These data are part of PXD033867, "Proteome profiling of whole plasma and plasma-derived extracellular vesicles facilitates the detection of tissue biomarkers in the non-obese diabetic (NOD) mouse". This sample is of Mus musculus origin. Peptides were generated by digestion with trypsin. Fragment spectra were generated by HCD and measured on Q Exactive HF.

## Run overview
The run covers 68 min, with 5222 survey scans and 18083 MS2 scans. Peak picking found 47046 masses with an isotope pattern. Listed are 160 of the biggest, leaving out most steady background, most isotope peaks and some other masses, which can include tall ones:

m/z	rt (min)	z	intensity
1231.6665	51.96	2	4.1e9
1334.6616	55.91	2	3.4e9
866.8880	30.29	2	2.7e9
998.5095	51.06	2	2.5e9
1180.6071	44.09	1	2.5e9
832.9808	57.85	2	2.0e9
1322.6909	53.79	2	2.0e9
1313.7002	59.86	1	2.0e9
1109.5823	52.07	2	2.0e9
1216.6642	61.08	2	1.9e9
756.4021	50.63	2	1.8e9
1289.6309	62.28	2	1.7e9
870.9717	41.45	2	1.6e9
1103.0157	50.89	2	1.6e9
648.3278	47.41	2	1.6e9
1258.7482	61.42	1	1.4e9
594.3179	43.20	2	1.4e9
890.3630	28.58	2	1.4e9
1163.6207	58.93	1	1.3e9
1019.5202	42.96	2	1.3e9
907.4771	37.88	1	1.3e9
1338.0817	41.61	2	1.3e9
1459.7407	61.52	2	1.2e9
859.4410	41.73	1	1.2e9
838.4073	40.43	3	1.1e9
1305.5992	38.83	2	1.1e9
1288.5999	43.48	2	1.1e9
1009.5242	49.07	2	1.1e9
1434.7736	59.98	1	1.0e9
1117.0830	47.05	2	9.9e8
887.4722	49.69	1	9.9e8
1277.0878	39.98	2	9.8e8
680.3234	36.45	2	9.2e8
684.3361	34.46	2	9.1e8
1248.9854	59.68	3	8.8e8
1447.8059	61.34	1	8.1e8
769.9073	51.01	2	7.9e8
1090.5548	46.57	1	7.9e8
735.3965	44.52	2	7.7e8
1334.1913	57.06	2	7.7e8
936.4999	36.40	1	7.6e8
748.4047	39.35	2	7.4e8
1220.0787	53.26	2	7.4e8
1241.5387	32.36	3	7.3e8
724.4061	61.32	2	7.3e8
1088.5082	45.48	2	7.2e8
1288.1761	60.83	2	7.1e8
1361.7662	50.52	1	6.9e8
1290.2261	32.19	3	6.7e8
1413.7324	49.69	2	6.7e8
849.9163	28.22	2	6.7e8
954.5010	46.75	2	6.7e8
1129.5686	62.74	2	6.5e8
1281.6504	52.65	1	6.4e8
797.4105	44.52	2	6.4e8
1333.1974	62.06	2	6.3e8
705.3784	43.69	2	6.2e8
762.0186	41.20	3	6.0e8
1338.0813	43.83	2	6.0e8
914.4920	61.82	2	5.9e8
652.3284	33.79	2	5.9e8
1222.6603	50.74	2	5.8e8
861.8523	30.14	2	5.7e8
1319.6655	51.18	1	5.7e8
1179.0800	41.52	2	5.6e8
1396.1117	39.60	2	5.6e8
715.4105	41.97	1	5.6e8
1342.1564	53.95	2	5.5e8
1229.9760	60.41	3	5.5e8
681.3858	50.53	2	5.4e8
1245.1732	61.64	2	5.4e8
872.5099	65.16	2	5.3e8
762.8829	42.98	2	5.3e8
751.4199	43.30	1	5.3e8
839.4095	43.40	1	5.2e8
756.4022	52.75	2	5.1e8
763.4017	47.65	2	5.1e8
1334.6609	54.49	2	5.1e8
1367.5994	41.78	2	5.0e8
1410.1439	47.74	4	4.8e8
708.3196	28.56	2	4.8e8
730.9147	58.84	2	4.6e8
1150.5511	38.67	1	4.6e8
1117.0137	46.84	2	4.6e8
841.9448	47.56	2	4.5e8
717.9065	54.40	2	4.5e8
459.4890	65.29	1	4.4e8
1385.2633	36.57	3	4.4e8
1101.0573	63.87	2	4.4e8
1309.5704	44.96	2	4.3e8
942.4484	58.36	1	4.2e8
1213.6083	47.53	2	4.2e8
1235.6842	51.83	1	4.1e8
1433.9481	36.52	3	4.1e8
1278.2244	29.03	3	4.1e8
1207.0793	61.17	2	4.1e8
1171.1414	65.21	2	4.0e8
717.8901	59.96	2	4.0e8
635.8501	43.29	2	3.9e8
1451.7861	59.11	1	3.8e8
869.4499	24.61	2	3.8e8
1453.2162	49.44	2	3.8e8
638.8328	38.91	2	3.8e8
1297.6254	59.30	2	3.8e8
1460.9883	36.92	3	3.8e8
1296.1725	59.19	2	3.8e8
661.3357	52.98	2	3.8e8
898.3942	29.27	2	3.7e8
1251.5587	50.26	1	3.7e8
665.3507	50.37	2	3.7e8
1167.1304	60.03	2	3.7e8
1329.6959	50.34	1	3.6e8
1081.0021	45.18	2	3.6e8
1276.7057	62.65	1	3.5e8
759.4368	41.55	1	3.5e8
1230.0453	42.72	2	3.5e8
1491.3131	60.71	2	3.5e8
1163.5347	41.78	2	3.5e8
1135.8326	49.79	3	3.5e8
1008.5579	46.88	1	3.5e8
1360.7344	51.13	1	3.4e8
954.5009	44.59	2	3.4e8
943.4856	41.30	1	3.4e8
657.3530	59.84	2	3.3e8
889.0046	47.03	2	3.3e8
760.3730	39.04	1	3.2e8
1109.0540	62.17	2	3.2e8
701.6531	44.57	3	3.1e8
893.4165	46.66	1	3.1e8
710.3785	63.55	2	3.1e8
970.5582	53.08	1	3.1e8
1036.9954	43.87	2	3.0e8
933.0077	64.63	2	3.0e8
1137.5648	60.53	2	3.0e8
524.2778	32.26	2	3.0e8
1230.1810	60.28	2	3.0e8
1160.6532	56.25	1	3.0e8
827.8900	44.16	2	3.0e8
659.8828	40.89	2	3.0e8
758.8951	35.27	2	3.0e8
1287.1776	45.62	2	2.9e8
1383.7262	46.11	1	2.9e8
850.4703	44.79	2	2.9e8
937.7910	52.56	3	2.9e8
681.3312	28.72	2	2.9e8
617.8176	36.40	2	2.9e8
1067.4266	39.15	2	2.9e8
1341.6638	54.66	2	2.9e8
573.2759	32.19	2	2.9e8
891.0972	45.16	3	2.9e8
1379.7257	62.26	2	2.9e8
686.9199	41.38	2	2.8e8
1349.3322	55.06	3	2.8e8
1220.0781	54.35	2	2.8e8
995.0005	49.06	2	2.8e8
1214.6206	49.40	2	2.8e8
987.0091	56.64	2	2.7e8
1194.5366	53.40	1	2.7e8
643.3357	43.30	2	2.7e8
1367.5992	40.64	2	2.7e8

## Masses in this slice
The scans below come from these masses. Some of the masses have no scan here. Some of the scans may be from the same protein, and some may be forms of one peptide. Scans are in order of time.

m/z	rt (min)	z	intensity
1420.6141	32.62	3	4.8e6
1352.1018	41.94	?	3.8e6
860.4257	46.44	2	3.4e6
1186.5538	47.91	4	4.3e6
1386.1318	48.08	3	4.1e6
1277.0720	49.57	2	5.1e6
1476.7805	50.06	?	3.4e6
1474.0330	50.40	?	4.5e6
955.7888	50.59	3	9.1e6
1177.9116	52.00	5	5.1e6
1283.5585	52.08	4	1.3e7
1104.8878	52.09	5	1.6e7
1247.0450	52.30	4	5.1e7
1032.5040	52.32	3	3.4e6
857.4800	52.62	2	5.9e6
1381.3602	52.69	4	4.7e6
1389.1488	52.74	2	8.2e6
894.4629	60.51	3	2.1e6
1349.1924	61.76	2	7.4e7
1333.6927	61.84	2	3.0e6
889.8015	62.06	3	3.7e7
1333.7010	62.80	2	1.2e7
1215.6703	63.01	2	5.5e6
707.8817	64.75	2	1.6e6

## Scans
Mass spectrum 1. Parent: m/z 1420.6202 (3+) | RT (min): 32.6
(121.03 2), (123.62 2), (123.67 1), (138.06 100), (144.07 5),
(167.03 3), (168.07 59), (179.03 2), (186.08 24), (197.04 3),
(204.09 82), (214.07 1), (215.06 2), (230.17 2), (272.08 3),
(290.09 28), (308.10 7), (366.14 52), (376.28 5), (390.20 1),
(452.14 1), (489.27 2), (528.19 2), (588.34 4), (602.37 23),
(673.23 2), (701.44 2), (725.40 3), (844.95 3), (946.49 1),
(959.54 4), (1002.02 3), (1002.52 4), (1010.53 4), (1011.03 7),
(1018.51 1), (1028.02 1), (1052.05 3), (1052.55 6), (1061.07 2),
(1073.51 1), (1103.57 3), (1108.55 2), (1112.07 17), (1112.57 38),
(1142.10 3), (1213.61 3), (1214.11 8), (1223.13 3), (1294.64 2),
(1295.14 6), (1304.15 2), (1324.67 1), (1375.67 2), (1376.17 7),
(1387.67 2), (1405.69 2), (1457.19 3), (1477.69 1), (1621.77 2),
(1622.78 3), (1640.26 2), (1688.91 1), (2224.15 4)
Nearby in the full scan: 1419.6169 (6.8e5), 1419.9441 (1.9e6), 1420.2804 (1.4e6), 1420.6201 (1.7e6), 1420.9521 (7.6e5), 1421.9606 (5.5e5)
Shortlist: {"(+229.16)-C(+57.02)VVHYENSTVPEK(+229.16) plus an N-glycan near 2239 Da; its composition is open, taking the precursor as the M+1 isotope peak": 0.90}
From: Haptoglobin (Hp, Q61646)
Identified fragments: [(376.28, "y1 +K(+229.16)"), (602.37, "y3 +PE"), (701.44, "y4 +V"), (390.20, "b1 +(+229.16)-C(+57.02)"), (489.27, "b2 +V"), (588.34, "b3 +V"), (725.40, "b4 +H"), (138.06, "HexNAc fragment"), (144.07, "HexNAc fragment"), (168.07, "HexNAc-2H2O"), (186.08, "HexNAc-H2O"), (204.09, "HexNAc"), (366.14, "HexHexNAc"), (528.19, "Hex2HexNAc"), (1010.53, "Y0++"), (1112.07, "Y1++"), (1213.61, "Y2++"), (1294.64, "Y3++"), (1375.67, "Y4++"), (230.17, "tag ion"), (1011.03, "Y0++ M+1"), (1112.57, "Y1++ M+1"), (1214.11, "Y2++ M+1"), (1295.14, "Y3++ M+1")]

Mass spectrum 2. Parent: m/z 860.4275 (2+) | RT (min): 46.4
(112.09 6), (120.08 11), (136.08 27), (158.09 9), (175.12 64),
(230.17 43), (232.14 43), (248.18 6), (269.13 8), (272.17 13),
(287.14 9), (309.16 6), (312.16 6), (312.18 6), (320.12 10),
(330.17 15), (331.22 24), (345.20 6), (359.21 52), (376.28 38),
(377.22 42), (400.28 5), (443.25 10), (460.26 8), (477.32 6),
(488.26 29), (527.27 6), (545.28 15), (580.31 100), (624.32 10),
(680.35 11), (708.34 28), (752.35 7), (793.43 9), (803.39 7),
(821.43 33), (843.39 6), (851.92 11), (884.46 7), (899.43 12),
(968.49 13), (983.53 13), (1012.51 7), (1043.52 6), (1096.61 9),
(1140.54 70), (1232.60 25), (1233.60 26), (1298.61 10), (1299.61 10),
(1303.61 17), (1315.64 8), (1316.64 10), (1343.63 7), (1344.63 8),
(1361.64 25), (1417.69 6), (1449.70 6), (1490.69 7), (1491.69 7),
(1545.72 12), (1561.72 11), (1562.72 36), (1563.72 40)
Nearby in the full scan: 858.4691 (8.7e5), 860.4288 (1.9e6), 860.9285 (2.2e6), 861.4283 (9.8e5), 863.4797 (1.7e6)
Shortlist: {"(+229.16)-EQ(+0.98)GYIFGDYIER": 0.99}
From: Inter-alpha-trypsin inhibitor heavy chain H3 (Itih3, Q61704)
Identified fragments: [(175.12, "y1 +R"), (580.31, "y4 +YIE"), (899.43, "y7 +FGD"), (1012.51, "y8 +I"), (1232.60, "y10 +GY"), (1361.64, "y11 +Q(+0.98)"), (359.21, "b1 +(+229.16)-E"), (488.26, "b2 +Q(+0.98)"), (545.28, "b3 +G"), (708.34, "b4 +Y"), (821.43, "b5 +I"), (968.49, "b6 +F"), (1140.54, "b8 +GD"), (1303.61, "b9 +Y"), (1545.72, "b11 +IE"), (158.09, "y1-NH3"), (287.14, "y2-NH3"), (1343.63, "y11-H2O"), (527.27, "b3-H2O"), (331.22, "a1"), (460.26, "a2"), (680.35, "a4"), (793.43, "a5"), (320.12, "internal FGD"), (112.09, "R-NH3 immonium"), (120.08, "F immonium"), (136.08, "Y immonium"), (230.17, "tag ion"), (1233.60, "y10 M+1"), (1344.63, "y11-H2O M+1")]

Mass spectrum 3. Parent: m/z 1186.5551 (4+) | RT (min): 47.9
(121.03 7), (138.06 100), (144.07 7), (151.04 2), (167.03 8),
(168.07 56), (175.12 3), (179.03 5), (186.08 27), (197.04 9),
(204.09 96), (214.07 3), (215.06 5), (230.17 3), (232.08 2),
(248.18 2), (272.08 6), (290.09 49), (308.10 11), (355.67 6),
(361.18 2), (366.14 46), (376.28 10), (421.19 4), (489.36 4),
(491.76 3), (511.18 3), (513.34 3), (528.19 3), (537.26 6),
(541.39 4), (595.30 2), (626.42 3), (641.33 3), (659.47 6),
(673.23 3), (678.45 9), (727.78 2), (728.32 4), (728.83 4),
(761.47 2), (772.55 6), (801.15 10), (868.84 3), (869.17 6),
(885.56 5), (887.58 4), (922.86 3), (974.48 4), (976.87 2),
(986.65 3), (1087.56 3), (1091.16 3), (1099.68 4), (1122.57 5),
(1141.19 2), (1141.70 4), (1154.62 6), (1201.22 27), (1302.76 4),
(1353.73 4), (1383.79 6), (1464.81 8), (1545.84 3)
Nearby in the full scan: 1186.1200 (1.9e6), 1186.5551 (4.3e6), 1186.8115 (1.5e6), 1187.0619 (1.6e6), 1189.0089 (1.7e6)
Shortlist: {"(+229.16)-VVLHPN(+2543.85)HSVVDIGLIK(+229.16) with an M+1 precursor": 0.90}
From: Haptoglobin (Hp, Q61646)
Identified fragments: [(376.28, "y1 +K(+229.16)"), (489.36, "y2 +I"), (659.47, "y4 +GL"), (772.55, "y5 +I"), (887.58, "y6 +D"), (986.65, "y7 +V"), (541.39, "b3 +(+229.16)-VVL"), (678.45, "b4 +H"), (138.06, "HexNAc fragment"), (144.07, "HexNAc fragment"), (168.07, "HexNAc-2H2O"), (186.08, "HexNAc-H2O"), (204.09, "HexNAc"), (290.09, "NeuGc-H2O"), (308.10, "NeuGc"), (366.14, "HexHexNAc"), (528.19, "Hex2HexNAc"), (801.15, "Y1+++"), (868.84, "Y2+++"), (922.86, "Y3+++"), (976.87, "Y4+++"), (1099.68, "Y0++"), (1201.22, "Y1++"), (1302.76, "Y2++"), (1383.79, "Y3++"), (1464.81, "Y4++"), (1545.84, "Y5++"), (230.17, "tag ion"), (869.17, "Y2+++ M+1")]

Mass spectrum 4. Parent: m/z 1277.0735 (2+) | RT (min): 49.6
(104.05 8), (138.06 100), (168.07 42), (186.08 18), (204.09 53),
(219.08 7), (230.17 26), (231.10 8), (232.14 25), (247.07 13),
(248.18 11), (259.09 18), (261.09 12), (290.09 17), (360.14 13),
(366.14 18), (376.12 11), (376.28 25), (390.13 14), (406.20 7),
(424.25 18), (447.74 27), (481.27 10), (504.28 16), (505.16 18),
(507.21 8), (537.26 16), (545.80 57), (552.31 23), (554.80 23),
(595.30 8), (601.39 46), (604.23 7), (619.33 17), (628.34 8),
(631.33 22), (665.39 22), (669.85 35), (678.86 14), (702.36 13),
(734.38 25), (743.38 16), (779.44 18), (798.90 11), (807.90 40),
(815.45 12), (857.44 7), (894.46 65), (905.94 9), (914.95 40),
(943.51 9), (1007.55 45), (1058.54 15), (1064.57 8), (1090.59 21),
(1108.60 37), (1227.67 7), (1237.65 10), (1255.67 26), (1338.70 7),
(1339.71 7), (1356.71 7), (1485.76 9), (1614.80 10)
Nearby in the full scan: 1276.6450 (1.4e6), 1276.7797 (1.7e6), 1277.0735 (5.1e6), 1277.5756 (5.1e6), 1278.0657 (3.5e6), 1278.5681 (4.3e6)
Shortlist: {"(+229.16)-GHGALNDLTFTEEVDMEEMDA": 0.99}
From: Inter-alpha-trypsin inhibitor heavy chain H3 (Itih3, Q61704)
Identified fragments: [(424.25, "b2 +(+229.16)-GH"), (481.27, "b3 +G"), (552.31, "b4 +A"), (665.39, "b5 +L"), (779.44, "b6 +N"), (894.46, "b7 +D"), (1007.55, "b8 +L"), (1108.60, "b9 +T"), (1255.67, "b10 +F"), (628.34, "b10++"), (1356.71, "b11 +T"), (678.86, "b11++"), (1485.76, "b12 +E"), (743.38, "b12++"), (1614.80, "b13 +E"), (807.90, "b13++"), (857.44, "b14++ +V"), (914.95, "b15++ +D"), (1090.59, "b9-H2O"), (1237.65, "b10-H2O"), (619.33, "b10-H2O++"), (1338.70, "b11-H2O"), (669.85, "b11-H2O++"), (734.38, "b12-H2O++"), (798.90, "b13-H2O++"), (905.94, "b15-H2O++"), (1227.67, "a10"), (219.08, "internal DM-CO"), (231.10, "internal TE"), (247.07, "internal DM"), (259.09, "internal EE"), (261.09, "internal ME"), (360.14, "internal TEE"), (376.12, "internal DME"), (390.13, "internal MEE"), (505.16, "internal DMEE"), (507.21, "internal FTEE"), (104.05, "M immonium"), (230.17, "tag ion"), (1339.71, "b11-H2O M+1")]

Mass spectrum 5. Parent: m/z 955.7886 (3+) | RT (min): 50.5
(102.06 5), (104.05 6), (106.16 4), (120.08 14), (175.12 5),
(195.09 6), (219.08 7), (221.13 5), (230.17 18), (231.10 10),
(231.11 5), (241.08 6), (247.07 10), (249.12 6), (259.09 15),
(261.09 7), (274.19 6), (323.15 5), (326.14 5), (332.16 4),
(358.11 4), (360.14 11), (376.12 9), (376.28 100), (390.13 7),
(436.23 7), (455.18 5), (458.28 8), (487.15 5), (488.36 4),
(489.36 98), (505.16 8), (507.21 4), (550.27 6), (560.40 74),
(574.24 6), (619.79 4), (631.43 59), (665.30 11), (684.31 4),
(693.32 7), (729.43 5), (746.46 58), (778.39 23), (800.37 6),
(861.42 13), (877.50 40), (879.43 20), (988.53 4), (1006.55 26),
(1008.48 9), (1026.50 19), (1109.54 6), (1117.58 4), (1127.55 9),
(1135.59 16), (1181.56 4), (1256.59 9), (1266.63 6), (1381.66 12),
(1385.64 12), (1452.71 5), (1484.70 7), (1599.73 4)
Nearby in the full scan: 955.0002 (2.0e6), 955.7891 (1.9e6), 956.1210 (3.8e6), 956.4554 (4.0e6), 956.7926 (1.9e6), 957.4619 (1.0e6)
Shortlist: {"GHGALNDLTFTEEVDMEEMDAALK(+229.16)": 0.99}
From: Inter-alpha-trypsin inhibitor heavy chain H3 (Itih3, Q61704)
Identified fragments: [(376.28, "y1 +K(+229.16)"), (489.36, "y2 +L"), (560.40, "y3 +A"), (631.43, "y4 +A"), (746.46, "y5 +D"), (877.50, "y6 +M"), (1006.55, "y7 +E"), (1135.59, "y8 +E"), (1266.63, "y9 +M"), (1381.66, "y10 +D"), (195.09, "b2 +GH"), (323.15, "b4 +GA"), (436.23, "b5 +L"), (550.27, "b6 +N"), (665.30, "b7 +D"), (778.39, "b8 +L"), (879.43, "b9 +T"), (1026.50, "b10 +F"), (1127.55, "b11 +T"), (1256.59, "b12 +E"), (1385.64, "b13 +E"), (693.32, "b13++"), (1484.70, "b14 +V"), (1599.73, "b15 +D"), (800.37, "b15++"), (988.53, "y7-H2O"), (1117.58, "y8-H2O"), (861.42, "b9-H2O"), (1109.54, "b11-H2O"), (619.79, "b12-H2O++"), (684.31, "b13-H2O++"), (219.08, "internal DM-CO"), (221.13, "internal TF-CO"), (231.10, "internal TE"), (231.11, "internal TF-H2O"), (241.08, "internal EE-H2O"), (247.07, "internal DM"), (249.12, "internal TF"), (259.09, "internal EE"), (261.09, "internal ME"), (358.11, "internal DME-H2O"), (360.14, "internal TEE"), (376.12, "internal DME"), (390.13, "internal MEE"), (505.16, "internal DMEE"), (507.21, "internal FTEE"), (102.06, "E immonium"), (104.05, "M immonium"), (120.08, "F immonium"), (230.17, "tag ion")]

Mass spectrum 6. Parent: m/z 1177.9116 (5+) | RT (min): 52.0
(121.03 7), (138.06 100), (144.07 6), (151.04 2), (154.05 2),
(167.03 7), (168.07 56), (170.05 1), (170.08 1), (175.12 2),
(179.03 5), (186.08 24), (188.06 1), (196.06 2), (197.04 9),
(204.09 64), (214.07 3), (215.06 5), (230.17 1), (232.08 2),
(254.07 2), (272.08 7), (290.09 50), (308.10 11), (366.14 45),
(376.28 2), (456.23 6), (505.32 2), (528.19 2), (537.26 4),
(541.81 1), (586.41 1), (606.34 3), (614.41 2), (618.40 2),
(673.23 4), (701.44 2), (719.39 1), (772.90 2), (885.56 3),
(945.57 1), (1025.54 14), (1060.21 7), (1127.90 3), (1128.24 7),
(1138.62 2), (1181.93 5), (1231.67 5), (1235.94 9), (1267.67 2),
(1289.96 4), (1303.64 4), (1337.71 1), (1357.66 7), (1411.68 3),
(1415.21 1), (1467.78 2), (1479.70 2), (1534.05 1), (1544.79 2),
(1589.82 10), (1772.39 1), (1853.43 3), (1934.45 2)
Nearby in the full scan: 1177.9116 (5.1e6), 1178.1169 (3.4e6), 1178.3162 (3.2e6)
Shortlist: no reliable match

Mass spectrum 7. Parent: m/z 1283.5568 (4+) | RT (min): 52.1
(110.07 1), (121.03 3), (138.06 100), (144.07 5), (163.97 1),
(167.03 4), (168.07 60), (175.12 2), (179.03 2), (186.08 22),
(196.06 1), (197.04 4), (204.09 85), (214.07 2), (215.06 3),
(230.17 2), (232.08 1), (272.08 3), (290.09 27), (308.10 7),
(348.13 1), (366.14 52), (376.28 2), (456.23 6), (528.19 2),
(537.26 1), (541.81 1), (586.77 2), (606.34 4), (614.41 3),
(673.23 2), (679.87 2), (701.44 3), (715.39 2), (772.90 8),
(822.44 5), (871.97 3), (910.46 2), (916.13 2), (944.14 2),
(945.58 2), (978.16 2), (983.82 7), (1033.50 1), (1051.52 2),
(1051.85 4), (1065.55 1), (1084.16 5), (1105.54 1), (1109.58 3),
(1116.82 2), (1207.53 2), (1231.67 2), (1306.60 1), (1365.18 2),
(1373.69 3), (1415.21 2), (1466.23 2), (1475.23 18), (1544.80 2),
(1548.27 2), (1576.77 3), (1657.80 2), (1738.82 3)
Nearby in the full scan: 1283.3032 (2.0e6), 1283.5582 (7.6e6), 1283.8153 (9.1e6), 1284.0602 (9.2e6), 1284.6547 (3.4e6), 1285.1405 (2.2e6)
Shortlist: {"(+229.16)-TLGISPFHEFADVVFTAN(+2382.82)DSGHR with an M+2 precursor": 0.90}
From: Transthyretin (Ttr, P07309)
Identified fragments: [(175.12, "y1 +R"), (456.23, "y4 +SGH"), (614.41, "b4"), (701.44, "b5 +S"), (541.81, "b8++ +PFH"), (606.34, "b9++ +E"), (679.87, "b10++ +F"), (715.39, "b11++ +A"), (1544.80, "b12 +D"), (772.90, "b12++"), (822.44, "b13++ +V"), (871.97, "b14++ +V"), (138.06, "HexNAc fragment"), (144.07, "HexNAc fragment"), (168.07, "HexNAc-2H2O"), (186.08, "HexNAc-H2O"), (204.09, "HexNAc"), (290.09, "NeuGc-H2O"), (308.10, "NeuGc"), (366.14, "HexHexNAc"), (528.19, "Hex2HexNAc"), (916.13, "Y0+++"), (983.82, "Y1+++"), (1051.52, "Y2+++"), (1105.54, "Y3+++"), (1373.69, "Y0++"), (1475.23, "Y1++"), (1548.27, "Y1+Fuc++"), (1576.77, "Y2++"), (1657.80, "Y3++"), (1738.82, "Y4++"), (110.07, "H immonium"), (230.17, "tag ion"), (1051.85, "Y2+++ M+1")]

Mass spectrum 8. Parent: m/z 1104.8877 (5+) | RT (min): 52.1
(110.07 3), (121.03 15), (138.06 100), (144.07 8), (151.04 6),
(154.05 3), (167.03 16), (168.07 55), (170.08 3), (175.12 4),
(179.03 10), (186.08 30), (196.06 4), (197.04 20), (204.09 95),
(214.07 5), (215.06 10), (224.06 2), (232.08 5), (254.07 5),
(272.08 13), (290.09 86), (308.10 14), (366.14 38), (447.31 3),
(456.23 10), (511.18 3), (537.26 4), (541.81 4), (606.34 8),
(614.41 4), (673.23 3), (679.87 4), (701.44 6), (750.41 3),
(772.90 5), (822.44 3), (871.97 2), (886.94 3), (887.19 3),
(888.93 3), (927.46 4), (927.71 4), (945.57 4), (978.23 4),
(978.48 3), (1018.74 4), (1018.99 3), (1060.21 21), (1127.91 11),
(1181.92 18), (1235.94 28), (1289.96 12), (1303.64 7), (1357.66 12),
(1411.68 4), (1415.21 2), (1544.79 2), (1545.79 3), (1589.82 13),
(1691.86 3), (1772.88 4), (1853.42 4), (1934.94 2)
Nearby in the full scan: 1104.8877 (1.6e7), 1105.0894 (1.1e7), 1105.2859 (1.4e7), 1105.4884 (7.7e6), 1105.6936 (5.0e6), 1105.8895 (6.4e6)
Shortlist: unknown

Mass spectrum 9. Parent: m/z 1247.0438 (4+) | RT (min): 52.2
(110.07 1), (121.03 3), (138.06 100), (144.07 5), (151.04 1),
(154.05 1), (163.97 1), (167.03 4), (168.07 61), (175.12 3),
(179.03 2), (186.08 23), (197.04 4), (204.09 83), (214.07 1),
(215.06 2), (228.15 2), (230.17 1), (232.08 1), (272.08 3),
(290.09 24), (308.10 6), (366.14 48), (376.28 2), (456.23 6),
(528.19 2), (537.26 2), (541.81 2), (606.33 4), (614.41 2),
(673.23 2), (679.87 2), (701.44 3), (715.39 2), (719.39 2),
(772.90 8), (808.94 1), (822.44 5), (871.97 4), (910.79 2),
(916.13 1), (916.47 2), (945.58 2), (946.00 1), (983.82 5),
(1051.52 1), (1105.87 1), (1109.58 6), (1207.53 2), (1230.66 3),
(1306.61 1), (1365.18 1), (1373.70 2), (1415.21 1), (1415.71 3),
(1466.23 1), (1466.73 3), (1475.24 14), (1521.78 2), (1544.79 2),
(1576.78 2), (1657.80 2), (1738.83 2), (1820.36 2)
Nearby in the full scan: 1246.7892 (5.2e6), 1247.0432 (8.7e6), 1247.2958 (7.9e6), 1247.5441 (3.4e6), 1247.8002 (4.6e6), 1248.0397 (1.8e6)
Shortlist: {"(+229.16)-TLGISPFHEFADVVFTAN(+2236.76)DSGHR with an M+2 precursor": 0.90}
From: Transthyretin (Ttr, P07309)
Identified fragments: [(175.12, "y1 +R"), (456.23, "y4 +SGH"), (614.41, "b4"), (701.44, "b5 +S"), (541.81, "b8++ +PFH"), (606.33, "b9++ +E"), (679.87, "b10++ +F"), (715.39, "b11++ +A"), (1544.79, "b12 +D"), (772.90, "b12++"), (822.44, "b13++ +V"), (871.97, "b14++ +V"), (138.06, "HexNAc fragment"), (144.07, "HexNAc fragment"), (168.07, "HexNAc-2H2O"), (186.08, "HexNAc-H2O"), (204.09, "HexNAc"), (290.09, "NeuGc-H2O"), (308.10, "NeuGc"), (366.14, "HexHexNAc"), (528.19, "Hex2HexNAc"), (916.13, "Y0+++"), (983.82, "Y1+++"), (1051.52, "Y2+++"), (1373.70, "Y0++"), (1475.24, "Y1++"), (1576.78, "Y2++"), (1657.80, "Y3++"), (1738.83, "Y4++"), (110.07, "H immonium"), (230.17, "tag ion"), (916.47, "Y0+++ M+1")]

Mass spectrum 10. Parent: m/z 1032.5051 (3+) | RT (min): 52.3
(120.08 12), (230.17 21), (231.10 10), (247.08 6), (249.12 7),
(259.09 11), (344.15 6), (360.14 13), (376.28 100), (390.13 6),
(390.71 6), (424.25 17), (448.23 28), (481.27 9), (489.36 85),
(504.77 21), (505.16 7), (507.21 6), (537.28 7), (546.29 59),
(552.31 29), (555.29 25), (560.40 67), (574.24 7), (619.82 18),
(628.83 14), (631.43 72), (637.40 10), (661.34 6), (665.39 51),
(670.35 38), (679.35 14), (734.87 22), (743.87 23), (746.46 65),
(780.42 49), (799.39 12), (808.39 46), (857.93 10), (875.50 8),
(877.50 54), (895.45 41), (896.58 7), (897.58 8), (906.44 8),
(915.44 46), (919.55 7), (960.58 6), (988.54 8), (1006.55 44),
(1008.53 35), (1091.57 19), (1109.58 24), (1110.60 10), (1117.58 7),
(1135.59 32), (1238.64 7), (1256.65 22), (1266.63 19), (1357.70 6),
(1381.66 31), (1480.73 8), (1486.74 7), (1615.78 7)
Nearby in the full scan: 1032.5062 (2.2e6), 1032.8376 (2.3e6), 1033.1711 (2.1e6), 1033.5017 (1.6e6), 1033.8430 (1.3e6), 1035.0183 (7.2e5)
Compared with scan 5, this peptide measures about 230.15 Da heavier. The peaks in common include scan 5's y3, y4, y5, y6, y7, y8, y9 and y10. Moved by the same mass: that scan's b6 to 780.42, b7 to 895.45, b8 to 1008.53, b9 to 1109.58, b10 to 1256.65.
Shortlist: {"(+229.16)-GHGALN(+0.98)DLTFTEEVDMEEMDAALK(+229.16)": 0.99}
From: Inter-alpha-trypsin inhibitor heavy chain H3 (Itih3, Q61704)
Identified fragments: [(376.28, "y1 +K(+229.16)"), (489.36, "y2 +L"), (560.40, "y3 +A"), (631.43, "y4 +A"), (746.46, "y5 +D"), (877.50, "y6 +M"), (1006.55, "y7 +E"), (1135.59, "y8 +E"), (1266.63, "y9 +M"), (1381.66, "y10 +D"), (1480.73, "y11 +V"), (424.25, "b2 +(+229.16)-GH"), (481.27, "b3 +G"), (552.31, "b4 +A"), (665.39, "b5 +L"), (780.42, "b6 +N(+0.98)"), (390.71, "b6++"), (895.45, "b7 +D"), (448.23, "b7++"), (1008.53, "b8 +L"), (504.77, "b8++"), (1109.58, "b9 +T"), (555.29, "b9++"), (1256.65, "b10 +F"), (628.83, "b10++"), (1357.70, "b11 +T"), (679.35, "b11++"), (1486.74, "b12 +E"), (743.87, "b12++"), (1615.78, "b13 +E"), (808.39, "b13++"), (857.93, "b14++ +V"), (915.44, "b15++ +D"), (988.54, "y7-H2O"), (1117.58, "y8-H2O"), (1091.57, "b9-H2O"), (546.29, "b9-H2O++"), (1238.64, "b10-H2O"), (619.82, "b10-H2O++"), (670.35, "b11-H2O++"), (734.87, "b12-H2O++"), (799.39, "b13-H2O++"), (906.44, "b15-H2O++"), (637.40, "a5"), (231.10, "internal TE"), (247.08, "internal DM"), (249.12, "internal TF"), (259.09, "internal EE"), (344.15, "internal LN(+0.98)D"), (360.14, "internal TEE"), (390.13, "internal MEE"), (505.16, "internal DMEE"), (507.21, "internal FTEE"), (120.08, "F immonium"), (230.17, "tag ion")]

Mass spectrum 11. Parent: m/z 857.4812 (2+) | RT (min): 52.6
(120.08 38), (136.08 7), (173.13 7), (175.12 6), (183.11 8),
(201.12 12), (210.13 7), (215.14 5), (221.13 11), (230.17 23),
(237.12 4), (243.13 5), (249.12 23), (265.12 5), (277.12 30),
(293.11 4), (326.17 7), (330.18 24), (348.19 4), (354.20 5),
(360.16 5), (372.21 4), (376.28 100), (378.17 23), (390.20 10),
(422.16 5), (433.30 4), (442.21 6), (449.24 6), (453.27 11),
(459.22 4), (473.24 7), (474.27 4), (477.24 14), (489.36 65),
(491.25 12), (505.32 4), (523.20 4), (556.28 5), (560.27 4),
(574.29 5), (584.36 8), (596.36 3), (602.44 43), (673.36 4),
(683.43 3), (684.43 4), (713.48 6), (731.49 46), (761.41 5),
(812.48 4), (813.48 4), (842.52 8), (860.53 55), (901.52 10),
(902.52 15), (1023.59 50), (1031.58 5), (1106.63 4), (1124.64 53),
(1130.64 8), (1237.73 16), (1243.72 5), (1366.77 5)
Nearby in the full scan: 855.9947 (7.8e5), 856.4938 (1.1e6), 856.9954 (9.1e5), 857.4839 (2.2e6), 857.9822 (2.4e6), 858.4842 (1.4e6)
Shortlist: {"VTFELTYEELLK(+229.16)": 0.99}
From: Inter-alpha-trypsin inhibitor heavy chain H3 (Itih3, Q61704)
Identified fragments: [(376.28, "y1 +K(+229.16)"), (489.36, "y2 +L"), (602.44, "y3 +L"), (731.49, "y4 +E"), (860.53, "y5 +E"), (1023.59, "y6 +Y"), (1124.64, "y7 +T"), (1237.73, "y8 +L"), (1366.77, "y9 +E"), (201.12, "b2 +VT"), (348.19, "b3 +F"), (477.24, "b4 +E"), (713.48, "y4-H2O"), (842.52, "y5-H2O"), (1106.63, "y7-H2O"), (183.11, "b2-H2O"), (330.18, "b3-H2O"), (459.22, "b4-H2O"), (673.36, "b6-H2O"), (173.13, "a2"), (449.24, "a4"), (215.14, "internal LT"), (221.13, "internal TF-CO"), (237.12, "internal TY-CO"), (243.13, "internal EL"), (249.12, "internal TF"), (265.12, "internal TY"), (277.12, "internal FE"), (293.11, "internal YE"), (360.16, "internal TFE-H2O"), (378.17, "internal TFE"), (390.20, "internal FEL"), (422.16, "internal YEE"), (491.25, "internal TFEL"), (523.20, "internal TYEE"), (120.08, "F immonium"), (136.08, "Y immonium"), (230.17, "tag ion")]

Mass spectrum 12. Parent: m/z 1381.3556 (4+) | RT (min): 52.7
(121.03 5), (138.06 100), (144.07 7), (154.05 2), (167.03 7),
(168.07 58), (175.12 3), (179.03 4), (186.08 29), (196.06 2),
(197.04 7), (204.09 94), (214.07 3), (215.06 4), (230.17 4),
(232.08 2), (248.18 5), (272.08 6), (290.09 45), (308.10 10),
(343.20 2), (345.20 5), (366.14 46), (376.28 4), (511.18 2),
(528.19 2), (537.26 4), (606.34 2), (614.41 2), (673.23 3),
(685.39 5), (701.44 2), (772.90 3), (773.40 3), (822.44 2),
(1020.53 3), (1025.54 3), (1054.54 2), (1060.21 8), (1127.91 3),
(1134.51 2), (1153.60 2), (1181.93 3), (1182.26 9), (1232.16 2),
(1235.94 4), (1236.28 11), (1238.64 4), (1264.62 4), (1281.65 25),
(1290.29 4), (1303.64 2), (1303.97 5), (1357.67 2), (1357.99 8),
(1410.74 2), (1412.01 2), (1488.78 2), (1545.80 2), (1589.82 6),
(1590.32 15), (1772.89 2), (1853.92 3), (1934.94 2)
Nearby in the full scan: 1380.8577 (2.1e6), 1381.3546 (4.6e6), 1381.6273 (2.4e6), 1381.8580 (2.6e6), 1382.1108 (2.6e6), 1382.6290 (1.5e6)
Shortlist: not identified

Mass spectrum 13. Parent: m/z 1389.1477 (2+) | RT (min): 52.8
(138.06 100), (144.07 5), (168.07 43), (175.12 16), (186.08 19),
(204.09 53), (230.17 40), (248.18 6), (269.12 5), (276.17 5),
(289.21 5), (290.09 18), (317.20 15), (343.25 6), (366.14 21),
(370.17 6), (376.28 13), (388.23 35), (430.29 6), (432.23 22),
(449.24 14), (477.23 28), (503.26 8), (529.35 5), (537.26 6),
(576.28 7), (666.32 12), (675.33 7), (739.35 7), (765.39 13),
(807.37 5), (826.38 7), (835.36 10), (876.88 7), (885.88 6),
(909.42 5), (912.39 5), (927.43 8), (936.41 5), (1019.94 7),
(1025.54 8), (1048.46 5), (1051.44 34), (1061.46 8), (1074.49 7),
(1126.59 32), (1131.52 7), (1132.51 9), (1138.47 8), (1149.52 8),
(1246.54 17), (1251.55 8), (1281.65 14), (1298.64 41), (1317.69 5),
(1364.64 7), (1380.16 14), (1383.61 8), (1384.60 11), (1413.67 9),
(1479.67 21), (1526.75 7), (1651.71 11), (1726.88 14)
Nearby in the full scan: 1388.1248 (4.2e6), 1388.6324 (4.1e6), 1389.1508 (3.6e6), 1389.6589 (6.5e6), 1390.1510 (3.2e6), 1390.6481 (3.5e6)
Shortlist: {"(+229.16)-SC(+57.02)PTC(+57.02)TDSLLN(+0.98)GDFTIVYDVNR": 0.99}
From: Inter-alpha-trypsin inhibitor heavy chain H3 (Itih3, Q61704)
Identified fragments: [(175.12, "y1 +R"), (388.23, "y3 +VN"), (503.26, "y4 +D"), (666.32, "y5 +Y"), (765.39, "y6 +V"), (1126.59, "y9 +FTI"), (1298.64, "y11 +GD"), (1413.67, "y12 +N(+0.98)"), (1526.75, "y13 +L"), (1726.88, "y15 +SL"), (317.20, "b1 +(+229.16)-S"), (477.23, "b2 +C(+57.02)"), (675.33, "b4 +PT"), (835.36, "b5 +C(+57.02)"), (936.41, "b6 +T"), (1051.44, "b7 +D"), (1138.47, "b8 +S"), (1251.55, "b9 +L"), (1364.64, "b10 +L"), (1479.67, "b11 +N(+0.98)"), (1651.71, "b13 +GD"), (289.21, "a1"), (449.24, "a2"), (807.37, "a5"), (1380.16, "prec-H2O++"), (230.17, "tag ion")]

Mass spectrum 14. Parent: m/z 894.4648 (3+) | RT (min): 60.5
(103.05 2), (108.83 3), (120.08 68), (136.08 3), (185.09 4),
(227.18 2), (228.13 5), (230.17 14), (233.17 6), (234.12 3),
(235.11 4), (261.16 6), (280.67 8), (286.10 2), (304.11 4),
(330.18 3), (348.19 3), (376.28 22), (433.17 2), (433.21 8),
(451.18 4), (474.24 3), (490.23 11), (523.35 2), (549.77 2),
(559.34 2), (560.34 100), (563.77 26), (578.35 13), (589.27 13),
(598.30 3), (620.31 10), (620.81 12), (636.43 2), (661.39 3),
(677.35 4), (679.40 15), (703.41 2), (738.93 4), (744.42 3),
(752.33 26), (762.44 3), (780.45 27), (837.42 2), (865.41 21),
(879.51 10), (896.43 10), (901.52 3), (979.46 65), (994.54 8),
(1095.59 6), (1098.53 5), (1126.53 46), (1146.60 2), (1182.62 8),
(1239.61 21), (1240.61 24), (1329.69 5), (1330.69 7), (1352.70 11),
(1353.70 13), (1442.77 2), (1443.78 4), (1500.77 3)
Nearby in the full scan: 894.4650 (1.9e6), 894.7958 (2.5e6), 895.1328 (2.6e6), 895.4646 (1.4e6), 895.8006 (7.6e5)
Shortlist: {"(+229.16)-EDDYLNFILFSTDVTTW(+15.99)K(+229.16)": 0.90}
From: Inter-alpha-trypsin inhibitor heavy chain H3 (Itih3, Q61704)
Identified fragments: [(376.28, "y1 +K(+229.16)"), (578.35, "y2 +W(+15.99)"), (679.40, "y3 +T"), (780.45, "y4 +T"), (879.51, "y5 +V"), (994.54, "y6 +D"), (1095.59, "y7 +T"), (1182.62, "y8 +S"), (1329.69, "y9 +F"), (1442.77, "y10 +L"), (474.24, "b2 +(+229.16)-ED"), (589.27, "b3 +D"), (752.33, "b4 +Y"), (865.41, "b5 +L"), (979.46, "b6 +N"), (1126.53, "b7 +F"), (1239.61, "b8 +I"), (1352.70, "b9 +L"), (560.34, "y2-H2O"), (661.39, "y3-H2O"), (762.44, "y4-H2O"), (837.42, "a5"), (1098.53, "a7"), (227.18, "internal IL"), (228.13, "internal LN"), (233.17, "internal FI-CO"), (235.11, "internal FS"), (261.16, "internal FI"), (286.10, "internal STD-H2O"), (304.11, "internal STD"), (330.18, "internal LFS-H2O"), (348.19, "internal LFS"), (451.18, "internal FSTD"), (120.08, "F immonium"), (136.08, "Y immonium"), (230.17, "tag ion"), (1240.61, "b8 M+1"), (1330.69, "y9 M+1"), (1353.70, "b9 M+1")]

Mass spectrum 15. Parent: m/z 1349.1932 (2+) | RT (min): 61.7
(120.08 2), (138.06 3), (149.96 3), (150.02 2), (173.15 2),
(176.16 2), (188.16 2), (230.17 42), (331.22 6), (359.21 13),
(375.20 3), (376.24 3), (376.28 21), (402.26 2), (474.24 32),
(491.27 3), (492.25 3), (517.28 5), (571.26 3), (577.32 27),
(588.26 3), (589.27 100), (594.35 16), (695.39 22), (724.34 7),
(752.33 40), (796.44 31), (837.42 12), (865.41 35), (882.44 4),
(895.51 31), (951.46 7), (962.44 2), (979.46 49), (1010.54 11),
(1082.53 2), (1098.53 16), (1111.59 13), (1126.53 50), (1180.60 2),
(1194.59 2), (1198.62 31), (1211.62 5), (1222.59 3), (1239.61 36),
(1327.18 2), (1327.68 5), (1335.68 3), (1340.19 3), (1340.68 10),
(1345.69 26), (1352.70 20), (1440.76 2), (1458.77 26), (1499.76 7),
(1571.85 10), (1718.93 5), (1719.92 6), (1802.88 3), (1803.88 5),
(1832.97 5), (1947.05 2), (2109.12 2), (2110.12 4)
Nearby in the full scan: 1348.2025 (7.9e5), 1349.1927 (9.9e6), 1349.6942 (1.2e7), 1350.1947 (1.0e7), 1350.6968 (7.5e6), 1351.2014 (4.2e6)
Relative to scan 14, the neutral mass is about 16.00 Da heavier. Shared peaks include that scan's b3, b4, b5, b6, b7, b8, b9 and y1. Moved by the same mass: scan 14's y2 to 594.35, y3 to 695.39, y4 to 796.44, y5 to 895.51, y6 to 1010.54.
Shortlist: {"(+229.16)-EDDYLNFILFSTDVTTW(+31.99)K(+229.16)": 0.90}
From: Inter-alpha-trypsin inhibitor heavy chain H3 (Itih3, Q61704)
Identified fragments: [(376.28, "y1 +K(+229.16)"), (594.35, "y2 +W(+31.99)"), (695.39, "y3 +T"), (796.44, "y4 +T"), (895.51, "y5 +V"), (1010.54, "y6 +D"), (1111.59, "y7 +T"), (1198.62, "y8 +S"), (1345.69, "y9 +F"), (1458.77, "y10 +L"), (1571.85, "y11 +I"), (1718.93, "y12 +F"), (1832.97, "y13 +N"), (2109.12, "y15 +YL"), (359.21, "b1 +(+229.16)-E"), (474.24, "b2 +D"), (589.27, "b3 +D"), (752.33, "b4 +Y"), (865.41, "b5 +L"), (979.46, "b6 +N"), (1126.53, "b7 +F"), (1239.61, "b8 +I"), (1352.70, "b9 +L"), (1499.76, "b10 +F"), (1802.88, "b13 +STD"), (577.32, "y2-NH3"), (1180.60, "y8-H2O"), (1327.68, "y9-H2O"), (1440.76, "y10-H2O"), (571.26, "b3-H2O"), (962.44, "b6-NH3"), (1222.59, "b8-NH3"), (1335.68, "b9-NH3"), (331.22, "a1"), (724.34, "a4"), (837.42, "a5"), (951.46, "a6"), (1098.53, "a7"), (1211.62, "a8"), (1340.19, "prec-H2O++"), (1340.68, "prec-NH3++"), (375.20, "internal LNF"), (120.08, "F immonium"), (230.17, "tag ion"), (1719.92, "y12 M+1"), (1803.88, "b13 M+1"), (2110.12, "y15 M+1")]

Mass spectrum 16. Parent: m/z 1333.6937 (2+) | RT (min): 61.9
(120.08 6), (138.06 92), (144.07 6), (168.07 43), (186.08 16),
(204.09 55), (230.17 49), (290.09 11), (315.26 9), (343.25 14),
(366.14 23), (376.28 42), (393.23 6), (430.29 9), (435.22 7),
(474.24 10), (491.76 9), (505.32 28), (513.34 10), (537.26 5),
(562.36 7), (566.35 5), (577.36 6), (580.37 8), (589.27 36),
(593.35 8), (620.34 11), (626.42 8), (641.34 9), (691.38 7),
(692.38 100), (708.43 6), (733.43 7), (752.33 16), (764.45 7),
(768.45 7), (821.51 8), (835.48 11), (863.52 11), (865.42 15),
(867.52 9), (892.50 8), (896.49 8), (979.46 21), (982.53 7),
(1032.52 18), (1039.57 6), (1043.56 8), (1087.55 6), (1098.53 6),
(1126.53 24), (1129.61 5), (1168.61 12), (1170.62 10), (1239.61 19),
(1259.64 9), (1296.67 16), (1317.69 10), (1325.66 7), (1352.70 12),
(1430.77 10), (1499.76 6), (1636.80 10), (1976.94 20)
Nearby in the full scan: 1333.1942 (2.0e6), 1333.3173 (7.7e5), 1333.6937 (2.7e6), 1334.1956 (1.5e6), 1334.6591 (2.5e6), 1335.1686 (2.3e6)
Shortlist: {"(+229.16)-EDDYLNFILFSTDVTTWK(+229.16) with an M+1 precursor": 0.99}
From: Inter-alpha-trypsin inhibitor heavy chain H3 (Itih3, Q61704)
Identified fragments: [(376.28, "y1 +K(+229.16)"), (562.36, "y2 +W"), (764.45, "y4 +TT"), (863.52, "y5 +V"), (474.24, "b2 +(+229.16)-ED"), (589.27, "b3 +D"), (752.33, "b4 +Y"), (865.42, "b5 +L"), (979.46, "b6 +N"), (1126.53, "b7 +F"), (1239.61, "b8 +I"), (1352.70, "b9 +L"), (1499.76, "b10 +F"), (1296.67, "y9-NH3"), (1098.53, "a7"), (120.08, "F immonium"), (230.17, "tag ion")]

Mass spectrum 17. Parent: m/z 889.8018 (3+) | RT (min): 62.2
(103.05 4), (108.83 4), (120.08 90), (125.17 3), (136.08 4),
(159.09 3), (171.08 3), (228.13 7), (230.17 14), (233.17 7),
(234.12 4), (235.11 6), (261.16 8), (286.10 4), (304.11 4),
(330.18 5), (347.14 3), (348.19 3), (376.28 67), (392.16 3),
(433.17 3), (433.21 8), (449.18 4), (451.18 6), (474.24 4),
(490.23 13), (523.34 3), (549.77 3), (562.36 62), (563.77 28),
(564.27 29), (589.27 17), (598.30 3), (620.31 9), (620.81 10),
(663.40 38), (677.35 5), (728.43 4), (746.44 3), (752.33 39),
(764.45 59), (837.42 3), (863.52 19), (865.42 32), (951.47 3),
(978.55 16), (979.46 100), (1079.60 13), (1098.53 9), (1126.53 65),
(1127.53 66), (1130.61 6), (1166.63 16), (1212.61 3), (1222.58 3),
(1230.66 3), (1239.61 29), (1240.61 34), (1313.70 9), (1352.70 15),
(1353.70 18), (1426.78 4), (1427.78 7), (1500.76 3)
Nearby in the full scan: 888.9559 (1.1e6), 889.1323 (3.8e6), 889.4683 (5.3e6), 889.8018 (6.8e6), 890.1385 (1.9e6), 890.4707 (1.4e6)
Shortlist: {"(+229.16)-EDDYLNFILFSTDVTTWK(+229.16) with an M+2 precursor": 0.99}
From: Inter-alpha-trypsin inhibitor heavy chain H3 (Itih3, Q61704)
Identified fragments: [(376.28, "y1 +K(+229.16)"), (562.36, "y2 +W"), (663.40, "y3 +T"), (764.45, "y4 +T"), (863.52, "y5 +V"), (978.55, "y6 +D"), (1079.60, "y7 +T"), (1166.63, "y8 +S"), (1313.70, "y9 +F"), (1426.78, "y10 +L"), (474.24, "b2 +(+229.16)-ED"), (589.27, "b3 +D"), (752.33, "b4 +Y"), (865.42, "b5 +L"), (979.46, "b6 +N"), (1126.53, "b7 +F"), (1239.61, "b8 +I"), (1352.70, "b9 +L"), (746.44, "y4-H2O"), (1222.58, "b8-NH3"), (837.42, "a5"), (951.47, "a6"), (1098.53, "a7"), (228.13, "internal LN"), (233.17, "internal FI-CO"), (235.11, "internal FS"), (261.16, "internal FI"), (286.10, "internal STD-H2O"), (304.11, "internal STD"), (330.18, "internal LFS-H2O"), (348.19, "internal LFS"), (451.18, "internal FSTD"), (120.08, "F immonium"), (136.08, "Y immonium"), (159.09, "W immonium"), (230.17, "tag ion"), (1127.53, "b7 M+1"), (1240.61, "b8 M+1"), (1353.70, "b9 M+1"), (1427.78, "y10 M+1")]

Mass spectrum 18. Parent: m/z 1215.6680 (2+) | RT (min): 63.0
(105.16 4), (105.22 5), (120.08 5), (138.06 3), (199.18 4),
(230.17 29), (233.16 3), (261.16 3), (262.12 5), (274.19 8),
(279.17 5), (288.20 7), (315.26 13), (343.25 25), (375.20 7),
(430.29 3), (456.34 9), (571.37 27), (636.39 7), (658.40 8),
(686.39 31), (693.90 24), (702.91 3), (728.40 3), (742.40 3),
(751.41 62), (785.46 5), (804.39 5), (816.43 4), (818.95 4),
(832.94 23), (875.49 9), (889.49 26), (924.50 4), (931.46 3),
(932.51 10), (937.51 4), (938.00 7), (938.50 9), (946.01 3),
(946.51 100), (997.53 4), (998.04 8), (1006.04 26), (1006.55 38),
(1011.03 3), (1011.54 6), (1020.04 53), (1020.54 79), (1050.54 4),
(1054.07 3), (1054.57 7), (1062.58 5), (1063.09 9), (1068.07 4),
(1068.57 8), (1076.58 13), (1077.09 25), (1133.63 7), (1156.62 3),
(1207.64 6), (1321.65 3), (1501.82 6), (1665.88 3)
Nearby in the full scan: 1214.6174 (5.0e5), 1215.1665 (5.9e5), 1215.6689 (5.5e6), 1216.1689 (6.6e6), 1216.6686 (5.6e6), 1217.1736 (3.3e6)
Shortlist: {"(+229.16)-ILDDVK(+229.16)EDDYLNFILF": 0.99}
From: Inter-alpha-trypsin inhibitor heavy chain H3 (Itih3, Q61704)
Identified fragments: [(279.17, "y2 +LF"), (343.25, "b1 +(+229.16)-I"), (456.34, "b2 +L"), (571.37, "b3 +D"), (686.39, "b4 +D"), (785.46, "b5 +V"), (693.90, "b8++ +K(+229.16)ED"), (1501.82, "b9 +D"), (751.41, "b9++"), (832.94, "b10++ +Y"), (889.49, "b11++ +L"), (946.51, "b12++ +N"), (1020.04, "b13++ +F"), (1076.58, "b14++ +I"), (261.16, "y2-H2O"), (742.40, "b9-H2O++"), (937.51, "b12-H2O++"), (938.00, "b12-NH3++"), (1011.03, "b13-H2O++"), (1011.54, "b13-NH3++"), (1068.07, "b14-NH3++"), (315.26, "a1"), (658.40, "a4"), (262.12, "internal NF"), (375.20, "internal LNF"), (120.08, "F immonium"), (230.17, "tag ion"), (938.50, "b12-NH3++ M+1"), (1020.54, "b13++ M+1"), (1068.57, "b14-NH3++ M+1"), (1077.09, "b14++ M+1")]

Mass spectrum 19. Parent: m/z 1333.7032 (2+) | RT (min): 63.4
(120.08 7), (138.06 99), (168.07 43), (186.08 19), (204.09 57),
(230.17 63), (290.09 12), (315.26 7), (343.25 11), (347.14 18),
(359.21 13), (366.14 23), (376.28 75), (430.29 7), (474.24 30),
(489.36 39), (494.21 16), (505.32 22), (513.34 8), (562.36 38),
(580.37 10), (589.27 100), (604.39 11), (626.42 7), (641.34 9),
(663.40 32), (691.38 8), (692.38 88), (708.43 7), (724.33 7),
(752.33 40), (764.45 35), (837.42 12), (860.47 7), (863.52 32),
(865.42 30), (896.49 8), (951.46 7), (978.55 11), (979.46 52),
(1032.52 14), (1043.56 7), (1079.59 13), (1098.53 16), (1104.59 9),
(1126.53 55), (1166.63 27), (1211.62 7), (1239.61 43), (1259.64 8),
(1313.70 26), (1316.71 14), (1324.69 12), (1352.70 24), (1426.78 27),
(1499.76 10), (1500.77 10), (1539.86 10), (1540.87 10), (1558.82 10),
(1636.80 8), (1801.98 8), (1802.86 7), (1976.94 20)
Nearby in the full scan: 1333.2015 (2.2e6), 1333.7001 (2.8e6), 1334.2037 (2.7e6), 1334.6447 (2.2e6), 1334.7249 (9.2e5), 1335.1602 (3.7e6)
Shortlist: {"(+229.16)-EDDYLNFILFSTDVTTWK(+229.16) with an M+1 precursor": 0.99}
From: Inter-alpha-trypsin inhibitor heavy chain H3 (Itih3, Q61704)
Identified fragments: [(376.28, "y1 +K(+229.16)"), (562.36, "y2 +W"), (663.40, "y3 +T"), (764.45, "y4 +T"), (863.52, "y5 +V"), (978.55, "y6 +D"), (1079.59, "y7 +T"), (1166.63, "y8 +S"), (1313.70, "y9 +F"), (1426.78, "y10 +L"), (1539.86, "y11 +I"), (359.21, "b1 +(+229.16)-E"), (474.24, "b2 +D"), (589.27, "b3 +D"), (752.33, "b4 +Y"), (865.42, "b5 +L"), (979.46, "b6 +N"), (1126.53, "b7 +F"), (1239.61, "b8 +I"), (1352.70, "b9 +L"), (1499.76, "b10 +F"), (1802.86, "b13 +STD"), (724.33, "a4"), (837.42, "a5"), (951.46, "a6"), (1098.53, "a7"), (1211.62, "a8"), (1324.69, "prec-NH3++"), (120.08, "F immonium"), (230.17, "tag ion"), (1500.77, "b10 M+1"), (1540.87, "y11 M+1")]

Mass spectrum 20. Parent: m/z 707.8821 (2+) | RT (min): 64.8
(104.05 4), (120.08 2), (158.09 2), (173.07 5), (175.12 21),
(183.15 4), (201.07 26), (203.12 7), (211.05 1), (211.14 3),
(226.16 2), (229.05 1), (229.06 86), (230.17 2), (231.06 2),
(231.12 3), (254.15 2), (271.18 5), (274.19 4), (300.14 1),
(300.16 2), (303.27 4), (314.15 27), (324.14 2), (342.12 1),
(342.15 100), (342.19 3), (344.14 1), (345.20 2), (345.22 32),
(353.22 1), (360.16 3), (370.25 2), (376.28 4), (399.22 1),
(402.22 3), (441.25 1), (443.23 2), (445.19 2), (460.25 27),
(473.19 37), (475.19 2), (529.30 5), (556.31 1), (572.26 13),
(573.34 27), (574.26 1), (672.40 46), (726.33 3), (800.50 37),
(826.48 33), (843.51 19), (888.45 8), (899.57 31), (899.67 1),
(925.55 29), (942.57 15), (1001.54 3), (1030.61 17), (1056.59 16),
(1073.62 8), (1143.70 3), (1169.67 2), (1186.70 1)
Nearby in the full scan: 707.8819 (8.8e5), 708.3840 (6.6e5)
Shortlist: no confident match

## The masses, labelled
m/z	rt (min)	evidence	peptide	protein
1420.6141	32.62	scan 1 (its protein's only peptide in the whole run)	(+229.16)-C(+57.02)VVHYENSTVPEK(+229.16), glycosylated (about 2239 Da of glycan, composition uncertain), taking the precursor as the M+1 isotope peak	Hp (rests on one peptide)
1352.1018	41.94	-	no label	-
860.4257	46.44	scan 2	(+229.16)-EQ(+0.98)GYIFGDYIER	Itih3
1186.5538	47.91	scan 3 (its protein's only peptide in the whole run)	(+229.16)-VVLHPN(+2543.85)HSVVDIGLIK(+229.16) with an M+1 precursor	Hp (rests on one peptide)
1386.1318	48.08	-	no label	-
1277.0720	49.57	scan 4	(+229.16)-GHGALNDLTFTEEVDMEEMDA	Itih3
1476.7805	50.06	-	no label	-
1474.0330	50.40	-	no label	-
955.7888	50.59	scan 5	GHGALNDLTFTEEVDMEEMDAALK(+229.16)	Itih3
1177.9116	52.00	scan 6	no label	-
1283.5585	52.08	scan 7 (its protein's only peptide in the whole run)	(+229.16)-TLGISPFHEFADVVFTAN(+2382.82)DSGHR with an M+2 precursor	Ttr (rests on one peptide)
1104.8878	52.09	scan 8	no label	-
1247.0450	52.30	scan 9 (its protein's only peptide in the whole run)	(+229.16)-TLGISPFHEFADVVFTAN(+2236.76)DSGHR with an M+2 precursor	Ttr (rests on one peptide)
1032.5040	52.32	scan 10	(+229.16)-GHGALN(+0.98)DLTFTEEVDMEEMDAALK(+229.16)	Itih3
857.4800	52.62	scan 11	VTFELTYEELLK(+229.16)	Itih3
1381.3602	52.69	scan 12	no label	-
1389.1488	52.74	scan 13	(+229.16)-SC(+57.02)PTC(+57.02)TDSLLN(+0.98)GDFTIVYDVNR	Itih3
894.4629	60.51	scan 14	(+229.16)-EDDYLNFILFSTDVTTW(+15.99)K(+229.16)	Itih3
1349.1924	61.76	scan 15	(+229.16)-EDDYLNFILFSTDVTTW(+31.99)K(+229.16)	Itih3
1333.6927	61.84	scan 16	(+229.16)-EDDYLNFILFSTDVTTWK(+229.16) with an M+1 precursor	Itih3
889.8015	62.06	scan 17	(+229.16)-EDDYLNFILFSTDVTTWK(+229.16) with an M+2 precursor	Itih3
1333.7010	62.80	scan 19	(+229.16)-EDDYLNFILFSTDVTTWK(+229.16) with an M+1 precursor	Itih3
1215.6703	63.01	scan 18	(+229.16)-ILDDVK(+229.16)EDDYLNFILF	Itih3
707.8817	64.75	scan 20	no label	-

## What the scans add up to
- Scans 1 and 3: 2 peptides of Haptoglobin (Hp, Q61646). These scans cover residues 177-192 and 250-262 of its 347 residues.
- Scans 2, 4, 5, 10, 11, 13, 14, 15, 16, 17, 18 and 19: 7 peptides of Inter-alpha-trypsin inhibitor heavy chain H3 (Itih3, Q61704). These scans cover residues 150-161, 235-256, 310-333 and 521-556 of its 889 residues.